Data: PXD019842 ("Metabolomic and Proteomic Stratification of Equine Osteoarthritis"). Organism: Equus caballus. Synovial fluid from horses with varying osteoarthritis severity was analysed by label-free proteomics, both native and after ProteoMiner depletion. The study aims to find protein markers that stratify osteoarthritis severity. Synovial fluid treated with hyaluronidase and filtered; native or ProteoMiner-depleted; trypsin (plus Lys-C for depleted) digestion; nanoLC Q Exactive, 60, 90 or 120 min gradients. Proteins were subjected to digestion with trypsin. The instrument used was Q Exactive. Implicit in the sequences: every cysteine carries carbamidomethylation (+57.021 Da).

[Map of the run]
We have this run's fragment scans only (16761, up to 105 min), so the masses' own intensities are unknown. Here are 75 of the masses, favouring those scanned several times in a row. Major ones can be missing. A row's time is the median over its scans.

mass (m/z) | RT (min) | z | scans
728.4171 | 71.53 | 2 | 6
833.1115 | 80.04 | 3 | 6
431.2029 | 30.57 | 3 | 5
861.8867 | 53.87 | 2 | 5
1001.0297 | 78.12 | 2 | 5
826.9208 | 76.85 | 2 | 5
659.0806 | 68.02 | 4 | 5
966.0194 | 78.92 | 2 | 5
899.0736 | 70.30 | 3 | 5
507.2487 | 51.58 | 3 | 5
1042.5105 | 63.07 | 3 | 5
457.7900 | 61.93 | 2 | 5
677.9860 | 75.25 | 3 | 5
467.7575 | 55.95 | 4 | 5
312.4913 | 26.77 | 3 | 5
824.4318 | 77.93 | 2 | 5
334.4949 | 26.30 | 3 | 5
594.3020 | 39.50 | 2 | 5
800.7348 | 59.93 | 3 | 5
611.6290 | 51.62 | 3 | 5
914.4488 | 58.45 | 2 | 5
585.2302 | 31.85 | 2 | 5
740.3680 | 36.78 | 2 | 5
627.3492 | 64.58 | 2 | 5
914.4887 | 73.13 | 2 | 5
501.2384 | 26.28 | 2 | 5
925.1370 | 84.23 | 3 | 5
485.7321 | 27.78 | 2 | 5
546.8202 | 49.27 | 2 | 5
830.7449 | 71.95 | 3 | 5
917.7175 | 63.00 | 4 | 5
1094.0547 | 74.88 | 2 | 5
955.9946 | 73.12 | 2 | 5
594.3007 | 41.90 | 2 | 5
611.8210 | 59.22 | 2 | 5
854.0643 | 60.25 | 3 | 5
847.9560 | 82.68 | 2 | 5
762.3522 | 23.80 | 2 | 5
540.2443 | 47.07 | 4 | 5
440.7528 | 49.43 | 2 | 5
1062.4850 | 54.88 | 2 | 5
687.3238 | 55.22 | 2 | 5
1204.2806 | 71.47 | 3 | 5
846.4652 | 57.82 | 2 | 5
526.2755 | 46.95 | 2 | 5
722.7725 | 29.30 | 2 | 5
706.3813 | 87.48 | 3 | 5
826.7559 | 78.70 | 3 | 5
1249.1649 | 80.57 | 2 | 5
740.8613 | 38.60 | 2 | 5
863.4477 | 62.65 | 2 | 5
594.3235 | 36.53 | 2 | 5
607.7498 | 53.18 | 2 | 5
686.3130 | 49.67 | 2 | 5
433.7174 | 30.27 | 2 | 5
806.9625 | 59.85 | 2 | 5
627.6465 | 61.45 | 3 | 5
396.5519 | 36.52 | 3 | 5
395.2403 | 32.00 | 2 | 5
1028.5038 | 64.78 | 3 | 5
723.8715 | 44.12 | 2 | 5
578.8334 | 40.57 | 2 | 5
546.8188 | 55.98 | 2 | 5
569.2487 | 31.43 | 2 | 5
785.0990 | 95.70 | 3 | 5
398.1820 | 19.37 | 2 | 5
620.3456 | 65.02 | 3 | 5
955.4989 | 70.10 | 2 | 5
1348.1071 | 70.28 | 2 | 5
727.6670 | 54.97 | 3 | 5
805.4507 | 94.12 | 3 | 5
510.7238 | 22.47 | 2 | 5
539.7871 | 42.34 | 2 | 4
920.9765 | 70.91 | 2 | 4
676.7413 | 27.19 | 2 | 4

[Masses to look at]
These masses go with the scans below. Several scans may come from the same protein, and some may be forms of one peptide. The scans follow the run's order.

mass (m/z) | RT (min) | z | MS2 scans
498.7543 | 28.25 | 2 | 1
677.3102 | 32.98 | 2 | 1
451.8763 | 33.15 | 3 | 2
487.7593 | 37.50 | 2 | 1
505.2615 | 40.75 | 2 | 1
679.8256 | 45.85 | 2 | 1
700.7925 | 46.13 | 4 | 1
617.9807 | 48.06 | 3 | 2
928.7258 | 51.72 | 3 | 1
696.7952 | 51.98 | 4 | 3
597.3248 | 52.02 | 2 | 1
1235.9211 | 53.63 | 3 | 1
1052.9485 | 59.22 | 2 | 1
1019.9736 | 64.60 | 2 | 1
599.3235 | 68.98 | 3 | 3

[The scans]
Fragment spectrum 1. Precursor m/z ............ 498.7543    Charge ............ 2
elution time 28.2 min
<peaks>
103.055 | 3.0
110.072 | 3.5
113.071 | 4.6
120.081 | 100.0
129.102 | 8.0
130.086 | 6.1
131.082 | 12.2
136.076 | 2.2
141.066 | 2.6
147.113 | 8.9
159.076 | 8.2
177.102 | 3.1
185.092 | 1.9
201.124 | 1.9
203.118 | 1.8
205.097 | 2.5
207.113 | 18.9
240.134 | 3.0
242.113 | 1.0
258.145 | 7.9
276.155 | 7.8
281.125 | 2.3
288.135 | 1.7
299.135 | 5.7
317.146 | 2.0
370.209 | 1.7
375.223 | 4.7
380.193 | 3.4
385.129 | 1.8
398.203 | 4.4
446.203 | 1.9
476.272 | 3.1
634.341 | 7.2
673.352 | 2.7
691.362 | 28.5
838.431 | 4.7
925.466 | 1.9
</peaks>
Candidates, best first:
1. ASFGGTTVEK, probability 0.99
Ion assignments: {"120.081": "immonium F", "129.102": "y1-H2O", "130.086": "y1-NH3", "131.082": "a2", "141.066": "b2-H2O", "147.113": "y1", "159.076": "b2", "177.102": "internal FG-CO", "201.124": "internal TV", "205.097": "internal FG", "258.145": "y2-H2O", "276.155": "y2", "288.135": "b3-H2O", "317.146": "internal GGTT", "375.223": "y3", "476.272": "y4", "634.341": "y6", "673.352": "y7-H2O", "691.362": "y7", "838.431": "y8", "925.466": "y9"}

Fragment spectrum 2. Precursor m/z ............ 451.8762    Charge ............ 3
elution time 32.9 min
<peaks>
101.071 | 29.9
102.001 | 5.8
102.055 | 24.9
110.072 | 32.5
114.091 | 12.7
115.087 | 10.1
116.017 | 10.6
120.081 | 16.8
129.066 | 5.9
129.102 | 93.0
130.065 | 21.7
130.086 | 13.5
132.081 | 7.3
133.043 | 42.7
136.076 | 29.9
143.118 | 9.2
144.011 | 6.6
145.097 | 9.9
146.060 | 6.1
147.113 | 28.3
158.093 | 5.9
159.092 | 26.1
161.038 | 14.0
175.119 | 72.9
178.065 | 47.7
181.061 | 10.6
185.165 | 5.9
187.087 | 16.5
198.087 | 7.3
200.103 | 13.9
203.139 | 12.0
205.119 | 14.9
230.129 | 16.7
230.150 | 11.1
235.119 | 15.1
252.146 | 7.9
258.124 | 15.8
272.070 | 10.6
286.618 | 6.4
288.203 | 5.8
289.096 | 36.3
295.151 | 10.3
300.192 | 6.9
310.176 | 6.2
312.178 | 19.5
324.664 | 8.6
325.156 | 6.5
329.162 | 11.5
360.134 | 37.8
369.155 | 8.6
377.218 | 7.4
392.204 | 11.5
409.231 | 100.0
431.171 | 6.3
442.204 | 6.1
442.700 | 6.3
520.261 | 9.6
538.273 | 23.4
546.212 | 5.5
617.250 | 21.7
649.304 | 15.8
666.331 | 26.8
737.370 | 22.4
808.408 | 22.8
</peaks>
Candidates, best first:
1. CQAWAAQEPHR, probability 0.99
Ion assignments: {"101.071": "immonium Q", "102.055": "immonium E", "110.072": "immonium H", "133.043": "a1", "158.093": "y1-NH3", "159.092": "immonium W", "175.119": "y1", "200.103": "internal QA", "205.119": "y3(2+)", "230.129": "internal AW-CO", "235.119": "internal PH", "258.124": "internal AW", "272.070": "b2-NH3", "289.096": "b2", "295.151": "y2-NH3", "312.178": "y2", "324.664": "y5-H2O(2+)", "325.156": "y5-NH3(2+)", "329.162": "internal AWA", "360.134": "b3", "392.204": "y3-NH3", "409.231": "y3", "520.261": "y4-H2O", "538.273": "y4", "546.212": "b4", "617.250": "b5", "649.304": "y5-NH3", "666.331": "y5", "737.370": "y6", "808.408": "y7"}

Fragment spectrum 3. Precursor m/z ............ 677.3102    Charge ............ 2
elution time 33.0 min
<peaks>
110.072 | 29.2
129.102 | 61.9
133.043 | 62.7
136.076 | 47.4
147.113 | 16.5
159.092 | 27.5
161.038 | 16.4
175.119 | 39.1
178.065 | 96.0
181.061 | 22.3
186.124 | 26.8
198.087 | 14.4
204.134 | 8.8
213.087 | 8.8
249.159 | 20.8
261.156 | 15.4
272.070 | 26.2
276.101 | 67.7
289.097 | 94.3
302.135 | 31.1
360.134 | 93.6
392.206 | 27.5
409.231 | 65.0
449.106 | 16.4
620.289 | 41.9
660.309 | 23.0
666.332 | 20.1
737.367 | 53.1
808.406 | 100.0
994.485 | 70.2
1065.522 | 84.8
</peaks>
Same neutral mass as scan 2, at another charge and at about the same time. Shared peaks include that scan's b2, b3, y1, y3, y5, y6 and y7.
Candidates, best first:
1. CQAWAAQEPHR, probability 0.99
Ion assignments: {"110.072": "immonium H", "133.043": "a1", "159.092": "immonium W", "175.119": "y1", "272.070": "b2-NH3", "289.097": "b2", "360.134": "b3", "392.206": "y3-NH3", "409.231": "y3", "666.332": "y5", "737.367": "y6", "808.406": "y7", "994.485": "y8", "1065.522": "y9"}

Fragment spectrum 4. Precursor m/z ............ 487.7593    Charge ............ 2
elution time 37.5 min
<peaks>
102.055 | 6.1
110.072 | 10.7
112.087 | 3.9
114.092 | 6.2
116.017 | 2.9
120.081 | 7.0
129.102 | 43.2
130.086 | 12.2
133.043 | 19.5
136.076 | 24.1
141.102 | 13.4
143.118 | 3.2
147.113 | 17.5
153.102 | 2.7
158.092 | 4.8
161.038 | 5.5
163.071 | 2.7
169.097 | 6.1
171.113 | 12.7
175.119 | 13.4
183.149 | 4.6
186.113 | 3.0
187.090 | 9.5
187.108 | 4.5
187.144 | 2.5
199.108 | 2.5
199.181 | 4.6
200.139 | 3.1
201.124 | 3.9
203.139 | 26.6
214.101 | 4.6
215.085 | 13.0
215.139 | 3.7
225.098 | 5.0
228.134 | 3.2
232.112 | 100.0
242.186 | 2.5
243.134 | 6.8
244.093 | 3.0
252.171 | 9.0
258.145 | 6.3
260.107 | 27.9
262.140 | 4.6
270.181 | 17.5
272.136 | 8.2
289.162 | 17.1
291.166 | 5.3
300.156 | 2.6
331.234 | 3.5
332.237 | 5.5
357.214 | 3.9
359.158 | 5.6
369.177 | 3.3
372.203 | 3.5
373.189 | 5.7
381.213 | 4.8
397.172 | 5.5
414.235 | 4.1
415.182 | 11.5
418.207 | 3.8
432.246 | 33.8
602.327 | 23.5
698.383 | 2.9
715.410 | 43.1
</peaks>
Candidates, best first:
1. CVLLAENR, probability 0.99
Ion assignments: {"102.055": "immonium E", "112.087": "immonium R-NH3", "133.043": "a1", "158.092": "y1-NH3", "175.119": "y1", "232.112": "a2", "260.107": "b2", "272.136": "y2-NH3", "289.162": "y2", "373.189": "b3", "418.207": "y3", "602.327": "y5", "698.383": "y6-NH3", "715.410": "y6"}

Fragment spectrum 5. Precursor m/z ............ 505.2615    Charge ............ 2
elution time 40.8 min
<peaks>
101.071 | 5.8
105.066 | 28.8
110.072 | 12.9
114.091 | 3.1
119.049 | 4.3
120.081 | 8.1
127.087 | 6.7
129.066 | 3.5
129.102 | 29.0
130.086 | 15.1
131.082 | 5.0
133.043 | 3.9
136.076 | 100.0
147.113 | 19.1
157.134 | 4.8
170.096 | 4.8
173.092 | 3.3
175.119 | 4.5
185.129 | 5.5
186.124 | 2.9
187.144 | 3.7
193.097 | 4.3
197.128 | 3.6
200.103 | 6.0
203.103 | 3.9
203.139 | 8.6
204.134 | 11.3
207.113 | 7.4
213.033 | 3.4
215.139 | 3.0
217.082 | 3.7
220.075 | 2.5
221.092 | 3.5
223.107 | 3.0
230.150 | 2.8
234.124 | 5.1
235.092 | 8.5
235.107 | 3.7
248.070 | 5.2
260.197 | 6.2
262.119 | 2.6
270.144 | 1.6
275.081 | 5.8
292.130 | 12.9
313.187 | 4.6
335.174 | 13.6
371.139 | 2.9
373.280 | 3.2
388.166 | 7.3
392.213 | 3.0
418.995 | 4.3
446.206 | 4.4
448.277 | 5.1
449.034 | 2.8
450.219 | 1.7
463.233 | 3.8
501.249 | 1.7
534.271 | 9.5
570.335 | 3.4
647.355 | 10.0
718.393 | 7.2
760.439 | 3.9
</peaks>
Candidates, best first:
1. AGYALAQMGK, probability 0.99
Ion assignments: {"101.071": "a2", "129.066": "b2", "129.102": "y1-H2O", "130.086": "y1-NH3", "136.076": "immonium Y", "147.113": "y1", "157.134": "internal AL-CO", "185.129": "internal AL", "186.124": "y2-H2O", "193.097": "internal GY-CO", "200.103": "internal AQ", "204.134": "y2", "207.113": "internal YA-CO", "221.092": "internal GY", "235.107": "internal YA", "292.130": "b3", "313.187": "internal LAQ", "335.174": "y3", "388.166": "internal AQMG", "446.206": "y4-NH3", "463.233": "y4", "534.271": "y5", "647.355": "y6", "718.393": "y7"}

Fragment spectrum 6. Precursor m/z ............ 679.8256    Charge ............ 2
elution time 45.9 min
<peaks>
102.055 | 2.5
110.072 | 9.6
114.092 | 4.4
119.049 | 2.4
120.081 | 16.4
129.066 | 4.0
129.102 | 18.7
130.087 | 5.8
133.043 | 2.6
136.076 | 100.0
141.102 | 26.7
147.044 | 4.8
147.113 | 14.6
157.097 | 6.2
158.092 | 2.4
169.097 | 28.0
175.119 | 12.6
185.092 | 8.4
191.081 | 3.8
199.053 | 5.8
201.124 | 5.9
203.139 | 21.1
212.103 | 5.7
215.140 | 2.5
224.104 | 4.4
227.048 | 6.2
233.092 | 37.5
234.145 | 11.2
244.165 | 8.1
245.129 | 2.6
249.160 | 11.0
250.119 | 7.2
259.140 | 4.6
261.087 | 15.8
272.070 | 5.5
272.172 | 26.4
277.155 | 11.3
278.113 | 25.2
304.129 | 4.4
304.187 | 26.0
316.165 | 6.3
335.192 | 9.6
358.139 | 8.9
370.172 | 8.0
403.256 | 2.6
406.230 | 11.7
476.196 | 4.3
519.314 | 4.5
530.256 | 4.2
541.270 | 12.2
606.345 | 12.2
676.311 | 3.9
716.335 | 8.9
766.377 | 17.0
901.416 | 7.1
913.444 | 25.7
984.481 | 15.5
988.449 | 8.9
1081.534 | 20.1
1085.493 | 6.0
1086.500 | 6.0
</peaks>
Candidates, best first:
1. YNPAFCSLATSK, probability 0.99
Ion assignments: {"120.081": "immonium F", "129.102": "y1-H2O", "130.087": "y1-NH3", "133.043": "immonium C(cam)", "136.076": "immonium Y", "141.102": "internal PA-CO", "147.113": "y1", "169.097": "internal PA", "201.124": "internal SL", "212.103": "internal NP", "234.145": "y2", "250.119": "a2", "261.087": "b2-NH3", "278.113": "b2", "316.165": "internal PAF", "335.192": "y3", "358.139": "b3-NH3", "406.230": "y4", "476.196": "internal PAFC", "519.314": "y5", "541.270": "y10(2+)", "606.345": "y6", "676.311": "internal PAFCSL", "766.377": "y7", "913.444": "y8", "984.481": "y9", "1081.534": "y10"}

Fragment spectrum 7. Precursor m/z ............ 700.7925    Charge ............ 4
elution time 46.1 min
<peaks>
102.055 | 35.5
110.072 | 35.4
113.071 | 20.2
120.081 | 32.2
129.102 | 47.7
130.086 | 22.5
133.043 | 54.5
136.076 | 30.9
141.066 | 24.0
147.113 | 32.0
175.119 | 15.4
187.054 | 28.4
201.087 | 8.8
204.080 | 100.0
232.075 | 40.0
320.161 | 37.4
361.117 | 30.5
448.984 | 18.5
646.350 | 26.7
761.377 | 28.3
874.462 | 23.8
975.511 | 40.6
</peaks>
Candidates, best first:
1. CAEESCFM(+15.99)HQADDEVTLDDRLDK, probability 0.90
Ion assignments: {"102.055": "immonium E", "110.072": "immonium H", "120.081": "immonium F", "129.102": "y1-H2O", "130.086": "y1-NH3", "133.043": "a1", "147.113": "y1", "201.087": "internal AE", "204.080": "a2", "232.075": "b2", "361.117": "b3", "646.350": "y5", "761.377": "y6", "874.462": "y7", "975.511": "y8"}

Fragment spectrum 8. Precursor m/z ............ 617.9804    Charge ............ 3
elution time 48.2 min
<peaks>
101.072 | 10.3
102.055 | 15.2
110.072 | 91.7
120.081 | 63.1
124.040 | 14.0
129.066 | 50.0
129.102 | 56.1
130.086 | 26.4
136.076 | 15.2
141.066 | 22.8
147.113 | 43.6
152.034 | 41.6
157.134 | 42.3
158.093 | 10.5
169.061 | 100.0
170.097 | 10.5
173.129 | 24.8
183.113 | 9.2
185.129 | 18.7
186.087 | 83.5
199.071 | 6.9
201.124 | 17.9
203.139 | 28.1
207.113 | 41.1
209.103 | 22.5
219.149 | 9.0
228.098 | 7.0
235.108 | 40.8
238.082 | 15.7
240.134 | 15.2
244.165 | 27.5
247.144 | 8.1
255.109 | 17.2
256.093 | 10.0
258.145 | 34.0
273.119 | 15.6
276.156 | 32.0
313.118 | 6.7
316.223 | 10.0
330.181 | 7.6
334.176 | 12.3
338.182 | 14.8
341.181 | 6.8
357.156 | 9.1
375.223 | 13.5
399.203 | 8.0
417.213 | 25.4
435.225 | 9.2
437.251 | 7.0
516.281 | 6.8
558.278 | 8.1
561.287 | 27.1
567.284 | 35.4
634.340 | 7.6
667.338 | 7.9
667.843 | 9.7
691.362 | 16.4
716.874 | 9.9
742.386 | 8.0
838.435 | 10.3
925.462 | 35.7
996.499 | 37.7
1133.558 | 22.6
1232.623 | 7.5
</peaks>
Relative to scan 1, this peptide measures about 855.43 Da heavier. The peaks in common include that scan's y1, y2, y3, y6, y7, y8 and y9.
Candidates, best first:
1. GQSFVTVHASFGGTTVEK, probability 0.99
Ion assignments: {"101.072": "immonium Q", "102.055": "immonium E", "110.072": "immonium H", "120.081": "immonium F", "129.102": "y1-H2O", "130.086": "y1-NH3", "147.113": "y1", "158.093": "a2", "169.061": "b2-NH3", "173.129": "internal VT-CO", "183.113": "internal VT-H2O", "186.087": "b2", "201.124": "internal VT", "207.113": "internal SF-CO", "209.103": "internal HA", "219.149": "internal FV-CO", "235.108": "internal SF", "247.144": "internal FV", "255.109": "b3-H2O", "256.093": "b3-NH3", "258.145": "y2-H2O", "273.119": "b3", "276.156": "y2", "334.176": "internal SFV", "338.182": "internal TVH", "375.223": "y3", "435.225": "internal SFVT", "437.251": "internal VTVH", "558.278": "y11-H2O(2+)", "567.284": "y11(2+)", "634.340": "y6", "667.338": "y13(2+)", "667.843": "y13(2+)+i", "691.362": "y7", "716.874": "y14(2+)", "838.435": "y8", "925.462": "y9", "996.499": "y10", "1133.558": "y11", "1232.623": "y12"}

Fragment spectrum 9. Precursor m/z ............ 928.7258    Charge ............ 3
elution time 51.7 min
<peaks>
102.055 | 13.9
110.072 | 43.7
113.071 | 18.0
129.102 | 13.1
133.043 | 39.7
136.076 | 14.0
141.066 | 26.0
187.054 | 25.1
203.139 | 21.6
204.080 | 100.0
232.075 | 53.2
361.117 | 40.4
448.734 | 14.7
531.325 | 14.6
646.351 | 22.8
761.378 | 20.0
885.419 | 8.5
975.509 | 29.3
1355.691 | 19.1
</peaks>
Relative to scan 7, this peptide measures about 15.99 Da lighter. The peaks in common include scan 7's b2, b3, y5, y6 and y8.
Candidates, best first:
1. CAEESCFMHQADDEVTLDDRLDK, probability 0.90
Ion assignments: {"102.055": "immonium E", "110.072": "immonium H", "129.102": "y1-H2O", "133.043": "a1", "204.080": "a2", "232.075": "b2", "361.117": "b3", "531.325": "y4", "646.351": "y5", "761.378": "y6", "885.419": "y15(2+)", "975.509": "y8"}

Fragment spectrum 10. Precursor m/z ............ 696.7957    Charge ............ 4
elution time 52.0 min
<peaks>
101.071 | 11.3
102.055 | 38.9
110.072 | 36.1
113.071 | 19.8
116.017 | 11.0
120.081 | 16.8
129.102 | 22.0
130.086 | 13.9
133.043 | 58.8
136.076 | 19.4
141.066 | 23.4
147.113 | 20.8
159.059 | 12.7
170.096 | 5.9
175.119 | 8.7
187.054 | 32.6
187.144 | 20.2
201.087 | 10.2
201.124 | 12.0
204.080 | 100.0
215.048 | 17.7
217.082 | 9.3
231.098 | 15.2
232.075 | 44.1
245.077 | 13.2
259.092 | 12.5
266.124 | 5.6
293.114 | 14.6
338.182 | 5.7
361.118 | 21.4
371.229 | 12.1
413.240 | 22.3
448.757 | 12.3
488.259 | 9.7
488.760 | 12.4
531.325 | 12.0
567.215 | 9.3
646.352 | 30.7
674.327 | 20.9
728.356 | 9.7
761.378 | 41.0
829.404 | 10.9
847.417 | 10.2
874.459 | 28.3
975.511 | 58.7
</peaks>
The same neutral mass as scan 9, in a different charge state and at about the same time. Recurring here: that scan's b2, b3, y4, y5, y6 and y8.
Candidates, best first:
1. CAEESCFMHQADDEVTLDDRLDK, probability 0.90
Ion assignments: {"101.071": "immonium Q", "102.055": "immonium E", "110.072": "immonium H", "120.081": "immonium F", "129.102": "y1-H2O", "130.086": "y1-NH3", "133.043": "a1", "147.113": "y1", "201.087": "internal AE", "201.124": "internal VT", "204.080": "a2", "217.082": "internal ES", "231.098": "internal EE-CO", "232.075": "b2", "245.077": "internal DE", "259.092": "internal EE", "266.124": "internal HQ", "361.118": "b3", "488.259": "y8(2+)", "531.325": "y4", "646.352": "y5", "761.378": "y6", "874.459": "y7", "975.511": "y8"}

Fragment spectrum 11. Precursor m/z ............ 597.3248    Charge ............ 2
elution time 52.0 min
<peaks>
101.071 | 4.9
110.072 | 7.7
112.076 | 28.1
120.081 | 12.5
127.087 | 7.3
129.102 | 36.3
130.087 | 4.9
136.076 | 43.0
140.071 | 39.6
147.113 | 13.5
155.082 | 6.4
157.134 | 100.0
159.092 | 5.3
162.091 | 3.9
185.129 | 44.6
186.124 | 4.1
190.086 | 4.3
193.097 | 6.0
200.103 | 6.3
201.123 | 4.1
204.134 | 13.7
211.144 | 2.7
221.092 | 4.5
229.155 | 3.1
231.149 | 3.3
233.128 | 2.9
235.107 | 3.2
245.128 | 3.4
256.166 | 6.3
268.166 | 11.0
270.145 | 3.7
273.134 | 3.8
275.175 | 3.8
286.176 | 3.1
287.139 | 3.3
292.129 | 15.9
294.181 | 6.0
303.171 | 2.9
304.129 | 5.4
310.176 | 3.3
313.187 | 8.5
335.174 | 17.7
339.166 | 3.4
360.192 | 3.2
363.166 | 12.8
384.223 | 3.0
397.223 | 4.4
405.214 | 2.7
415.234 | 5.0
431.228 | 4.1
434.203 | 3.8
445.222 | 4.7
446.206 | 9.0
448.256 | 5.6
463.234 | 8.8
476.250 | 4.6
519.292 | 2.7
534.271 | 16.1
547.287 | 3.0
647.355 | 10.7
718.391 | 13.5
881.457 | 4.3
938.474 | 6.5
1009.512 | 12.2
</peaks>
Against scan 5, this peptide measures about 184.13 Da heavier. Recurring here: scan 5's y1, y2, y3, y4, y5, y6 and y7. Moved by the same mass: that scan's b2 to 313.187 (b4 here), b3 to 476.250 (b5 here).
Candidates, best first:
1. AIAGYALAQMGK, probability 0.99
Ion assignments: {"101.071": "immonium Q", "129.102": "y1-H2O", "130.087": "y1-NH3", "136.076": "immonium Y", "147.113": "y1", "157.134": "a2", "185.129": "b2", "186.124": "y2-H2O", "193.097": "internal GY-CO", "200.103": "internal AQ", "204.134": "y2", "221.092": "internal GY", "235.107": "internal YA", "256.166": "b3", "292.129": "internal AGY", "313.187": "b4", "335.174": "y3", "363.166": "internal AGYA", "384.223": "internal ALAQ", "405.214": "internal IAGY", "445.222": "y4-H2O", "446.206": "y4-NH3", "448.256": "a5", "463.234": "y4", "476.250": "b5", "519.292": "a6", "534.271": "y5", "547.287": "b6", "647.355": "y6", "718.391": "y7", "881.457": "y8", "938.474": "y9", "1009.512": "y10"}

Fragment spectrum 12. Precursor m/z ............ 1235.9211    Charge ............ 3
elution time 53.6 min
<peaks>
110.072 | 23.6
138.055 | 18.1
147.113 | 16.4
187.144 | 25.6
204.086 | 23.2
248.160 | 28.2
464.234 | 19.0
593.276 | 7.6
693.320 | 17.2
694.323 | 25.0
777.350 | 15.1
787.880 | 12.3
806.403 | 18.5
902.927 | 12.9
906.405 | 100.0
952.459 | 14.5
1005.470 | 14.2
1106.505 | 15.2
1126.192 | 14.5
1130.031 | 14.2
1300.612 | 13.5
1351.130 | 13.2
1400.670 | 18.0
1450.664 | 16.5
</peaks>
Candidates, best first:
1. TLDPEHLGQN(+0.98)GVQREEVPAADLSDQVPDTESETK, probability 0.90
Ion assignments: {"110.072": "immonium H", "147.113": "y1", "187.144": "a2", "248.160": "y2", "464.234": "y4", "593.276": "y5", "693.320": "b6", "694.323": "y6", "806.403": "b7", "902.927": "b16(2+)", "906.405": "y8", "952.459": "b17(2+)", "1005.470": "y9", "1106.505": "b10", "1126.192": "y31(3+)", "1300.612": "y24(2+)", "1351.130": "b25(2+)", "1400.670": "b26(2+)", "1450.664": "y27(2+)"}

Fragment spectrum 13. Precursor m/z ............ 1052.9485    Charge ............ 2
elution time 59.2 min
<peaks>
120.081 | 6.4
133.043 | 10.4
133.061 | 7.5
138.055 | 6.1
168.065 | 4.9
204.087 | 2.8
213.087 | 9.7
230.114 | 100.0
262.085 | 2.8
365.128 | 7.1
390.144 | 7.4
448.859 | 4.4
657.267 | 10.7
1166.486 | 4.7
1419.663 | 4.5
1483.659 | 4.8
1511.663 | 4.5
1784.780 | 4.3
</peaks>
Candidates, best first:
1. CRDLGSFSENM(+15.99)VVFGCPN, probability 0.90
Ion assignments: {"120.081": "immonium F", "133.043": "a1", "133.061": "y1", "213.087": "y2-NH3", "230.114": "y2", "262.085": "internal NM(+15.99)", "365.128": "internal FGC", "390.144": "y3", "657.267": "b11(2+)", "1166.486": "b10", "1483.659": "a13", "1511.663": "b13"}

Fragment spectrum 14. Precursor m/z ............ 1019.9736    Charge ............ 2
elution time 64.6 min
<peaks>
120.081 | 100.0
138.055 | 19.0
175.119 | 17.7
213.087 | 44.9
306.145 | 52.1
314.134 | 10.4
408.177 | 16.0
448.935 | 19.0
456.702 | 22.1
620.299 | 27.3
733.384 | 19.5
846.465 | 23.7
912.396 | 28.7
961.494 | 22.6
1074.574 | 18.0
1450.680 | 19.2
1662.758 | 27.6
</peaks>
Candidates, best first:
1. TGFAPDTCDLDLLSSGVDR, probability 0.99
Ion assignments: {"120.081": "immonium F", "175.119": "y1", "213.087": "internal PD", "306.145": "b3", "314.134": "internal PDT", "620.299": "y6", "733.384": "y7", "846.465": "y8", "961.494": "y9", "1074.574": "y10", "1450.680": "y13", "1662.758": "y15"}

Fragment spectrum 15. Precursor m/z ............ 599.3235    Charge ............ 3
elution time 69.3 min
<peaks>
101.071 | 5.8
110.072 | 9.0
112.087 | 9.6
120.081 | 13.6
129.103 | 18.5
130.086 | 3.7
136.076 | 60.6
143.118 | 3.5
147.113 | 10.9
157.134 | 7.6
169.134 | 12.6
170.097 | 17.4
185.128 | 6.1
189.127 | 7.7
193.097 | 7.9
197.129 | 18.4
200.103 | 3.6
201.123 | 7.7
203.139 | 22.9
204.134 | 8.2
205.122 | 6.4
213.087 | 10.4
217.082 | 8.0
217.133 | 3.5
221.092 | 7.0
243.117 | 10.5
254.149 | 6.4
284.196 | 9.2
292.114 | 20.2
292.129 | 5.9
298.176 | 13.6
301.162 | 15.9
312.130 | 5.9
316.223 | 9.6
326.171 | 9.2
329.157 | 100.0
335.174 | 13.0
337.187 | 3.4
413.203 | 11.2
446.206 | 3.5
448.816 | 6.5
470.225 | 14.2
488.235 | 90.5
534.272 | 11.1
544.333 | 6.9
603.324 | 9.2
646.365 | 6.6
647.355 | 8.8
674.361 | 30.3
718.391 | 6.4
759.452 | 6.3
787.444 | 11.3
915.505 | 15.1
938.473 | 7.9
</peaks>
Relative to scan 11, the neutral mass is about 602.31 Da heavier. Recurring here: scan 11's y1, y2, y3, y5, y6, y7 and y9. Shifted by that mass: that scan's b2 to 787.444 (b7 here), b4 to 915.505 (b9 here).
Candidates, best first:
1. RPYSVAIAGYALAQMGK, probability 0.99
Ion assignments: {"101.071": "immonium Q", "112.087": "immonium R-NH3", "129.103": "y1-H2O", "130.086": "y1-NH3", "136.076": "immonium Y", "147.113": "y1", "204.134": "y2", "284.196": "internal VAI", "292.129": "internal AGY", "335.174": "y3", "446.206": "y4-NH3", "534.272": "y5", "603.324": "b5", "646.365": "a6", "647.355": "y6", "674.361": "b6", "718.391": "y7", "759.452": "a7", "787.444": "b7", "915.505": "b9", "938.473": "y9"}

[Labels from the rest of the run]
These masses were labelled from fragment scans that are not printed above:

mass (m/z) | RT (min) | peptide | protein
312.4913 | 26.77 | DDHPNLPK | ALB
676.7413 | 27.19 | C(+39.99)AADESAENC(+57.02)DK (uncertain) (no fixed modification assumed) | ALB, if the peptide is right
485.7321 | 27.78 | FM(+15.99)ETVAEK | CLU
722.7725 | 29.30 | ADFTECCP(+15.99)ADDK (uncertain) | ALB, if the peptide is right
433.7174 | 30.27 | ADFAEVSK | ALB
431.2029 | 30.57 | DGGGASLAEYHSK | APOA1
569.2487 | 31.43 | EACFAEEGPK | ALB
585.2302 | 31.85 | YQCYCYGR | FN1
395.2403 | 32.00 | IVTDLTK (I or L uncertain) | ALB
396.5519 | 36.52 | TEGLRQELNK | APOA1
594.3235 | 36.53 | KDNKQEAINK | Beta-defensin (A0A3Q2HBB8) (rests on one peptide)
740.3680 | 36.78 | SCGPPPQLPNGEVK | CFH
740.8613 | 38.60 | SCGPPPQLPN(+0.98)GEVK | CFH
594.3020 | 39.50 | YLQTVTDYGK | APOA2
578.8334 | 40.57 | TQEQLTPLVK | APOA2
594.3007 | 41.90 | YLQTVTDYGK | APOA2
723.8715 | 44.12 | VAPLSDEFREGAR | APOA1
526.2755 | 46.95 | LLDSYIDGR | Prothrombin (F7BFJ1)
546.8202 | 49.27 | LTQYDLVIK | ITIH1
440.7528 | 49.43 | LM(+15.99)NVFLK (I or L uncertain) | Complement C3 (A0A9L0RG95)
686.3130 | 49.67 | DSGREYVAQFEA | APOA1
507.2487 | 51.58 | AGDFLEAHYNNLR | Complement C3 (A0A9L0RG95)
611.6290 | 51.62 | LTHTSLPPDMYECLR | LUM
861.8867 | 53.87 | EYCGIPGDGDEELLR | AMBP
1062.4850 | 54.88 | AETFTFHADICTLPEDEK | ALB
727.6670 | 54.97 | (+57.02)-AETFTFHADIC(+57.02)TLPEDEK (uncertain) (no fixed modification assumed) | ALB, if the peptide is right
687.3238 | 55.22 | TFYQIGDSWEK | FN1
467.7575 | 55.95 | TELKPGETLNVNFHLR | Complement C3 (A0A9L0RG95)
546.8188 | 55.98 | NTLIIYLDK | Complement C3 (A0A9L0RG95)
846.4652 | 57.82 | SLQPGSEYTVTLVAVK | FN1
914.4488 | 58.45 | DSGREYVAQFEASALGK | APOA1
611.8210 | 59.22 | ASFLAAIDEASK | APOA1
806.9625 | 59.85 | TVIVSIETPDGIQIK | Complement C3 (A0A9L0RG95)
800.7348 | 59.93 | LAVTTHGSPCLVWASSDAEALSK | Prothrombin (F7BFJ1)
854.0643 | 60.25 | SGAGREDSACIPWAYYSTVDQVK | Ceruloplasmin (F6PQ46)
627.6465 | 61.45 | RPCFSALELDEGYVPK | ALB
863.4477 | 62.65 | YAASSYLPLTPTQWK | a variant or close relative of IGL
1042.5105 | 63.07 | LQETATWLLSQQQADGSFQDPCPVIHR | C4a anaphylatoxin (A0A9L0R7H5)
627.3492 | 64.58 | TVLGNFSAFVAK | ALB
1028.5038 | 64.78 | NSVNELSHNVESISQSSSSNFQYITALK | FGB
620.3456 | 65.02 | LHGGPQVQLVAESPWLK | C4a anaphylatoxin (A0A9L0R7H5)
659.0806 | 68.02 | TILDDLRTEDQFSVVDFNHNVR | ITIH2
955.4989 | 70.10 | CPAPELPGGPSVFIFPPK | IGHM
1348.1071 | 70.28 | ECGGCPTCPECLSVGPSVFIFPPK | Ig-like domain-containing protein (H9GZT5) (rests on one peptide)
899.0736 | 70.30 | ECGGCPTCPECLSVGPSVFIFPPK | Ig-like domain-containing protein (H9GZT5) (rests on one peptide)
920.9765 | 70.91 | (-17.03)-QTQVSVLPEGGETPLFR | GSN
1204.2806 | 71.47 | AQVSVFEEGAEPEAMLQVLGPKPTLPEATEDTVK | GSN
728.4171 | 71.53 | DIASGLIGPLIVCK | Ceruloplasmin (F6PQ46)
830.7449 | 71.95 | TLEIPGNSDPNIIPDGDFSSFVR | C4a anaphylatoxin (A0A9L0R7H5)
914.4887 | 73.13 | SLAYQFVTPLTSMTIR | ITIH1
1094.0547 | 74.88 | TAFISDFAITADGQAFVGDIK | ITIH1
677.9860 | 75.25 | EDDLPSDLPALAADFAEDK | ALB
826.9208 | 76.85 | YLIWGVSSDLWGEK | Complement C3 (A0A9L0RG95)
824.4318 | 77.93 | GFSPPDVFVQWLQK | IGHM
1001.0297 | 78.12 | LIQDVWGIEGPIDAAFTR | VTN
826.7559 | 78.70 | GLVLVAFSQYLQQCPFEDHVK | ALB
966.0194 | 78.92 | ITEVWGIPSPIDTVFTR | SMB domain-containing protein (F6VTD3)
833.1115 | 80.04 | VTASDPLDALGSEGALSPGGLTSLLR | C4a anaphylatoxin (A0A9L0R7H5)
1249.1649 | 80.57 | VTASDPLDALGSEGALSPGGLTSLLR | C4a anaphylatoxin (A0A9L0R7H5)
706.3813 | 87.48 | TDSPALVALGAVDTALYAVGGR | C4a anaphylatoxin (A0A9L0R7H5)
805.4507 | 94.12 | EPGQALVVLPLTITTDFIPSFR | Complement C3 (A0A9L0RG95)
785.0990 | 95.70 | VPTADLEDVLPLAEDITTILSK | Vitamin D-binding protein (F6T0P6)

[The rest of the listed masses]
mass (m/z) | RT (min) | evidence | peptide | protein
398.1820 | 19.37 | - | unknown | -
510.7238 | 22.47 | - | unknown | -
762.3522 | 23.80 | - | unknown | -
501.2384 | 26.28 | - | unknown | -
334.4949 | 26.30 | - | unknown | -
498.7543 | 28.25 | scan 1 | ASFGGTTVEK | Complement C3 (A0A9L0RG95)
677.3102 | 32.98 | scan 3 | CQAWAAQEPHR | PLG
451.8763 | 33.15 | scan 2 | CQAWAAQEPHR | PLG
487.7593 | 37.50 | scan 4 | CVLLAENR | PLG
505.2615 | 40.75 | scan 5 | AGYALAQMGK | Complement C3 (A0A9L0RG95)
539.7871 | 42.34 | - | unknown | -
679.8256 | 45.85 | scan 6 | YNPAFCSLATSK | Complement C3 (A0A9L0RG95)
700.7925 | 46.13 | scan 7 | CAEESCFM(+15.99)HQADDEVTLDDRLDK | a variant or close relative of Complement C3 (A0A9L0RG95)
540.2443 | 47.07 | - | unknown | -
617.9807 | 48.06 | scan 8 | GQSFVTVHASFGGTTVEK | Complement C3 (A0A9L0RG95)
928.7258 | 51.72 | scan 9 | CAEESCFMHQADDEVTLDDRLDK | a variant or close relative of Complement C3 (A0A9L0RG95)
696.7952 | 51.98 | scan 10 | CAEESCFMHQADDEVTLDDRLDK | a variant or close relative of Complement C3 (A0A9L0RG95)
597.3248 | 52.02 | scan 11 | AIAGYALAQMGK | Complement C3 (A0A9L0RG95)
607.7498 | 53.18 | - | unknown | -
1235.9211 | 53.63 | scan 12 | TLDPEHLGQN(+0.98)GVQREEVPAADLSDQVPDTESETK | Complement C3 (A0A9L0RG95)
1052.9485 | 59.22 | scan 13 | CRDLGSFSENM(+15.99)VVFGCPN | Complement C3 (A0A9L0RG95)
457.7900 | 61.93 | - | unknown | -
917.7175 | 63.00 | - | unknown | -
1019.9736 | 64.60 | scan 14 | TGFAPDTCDLDLLSSGVDR | Complement C3 (A0A9L0RG95)
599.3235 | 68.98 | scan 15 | RPYSVAIAGYALAQMGK | Complement C3 (A0A9L0RG95)
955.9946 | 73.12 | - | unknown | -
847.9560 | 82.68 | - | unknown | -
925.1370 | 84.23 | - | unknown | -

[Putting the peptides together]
- Scans 1, 5, 6, 7, 8, 9, 10, 11, 12, 13, 14 and 15: 10 peptides of Complement C3 (C3, A0A9L0RG95) or of its close relatives.
- Scans 2, 3 and 4: 2 peptides of Plasminogen (PLG, A0A9L0SQ87). These scans cover residues 140-147 and 570-580 of its 878 residues.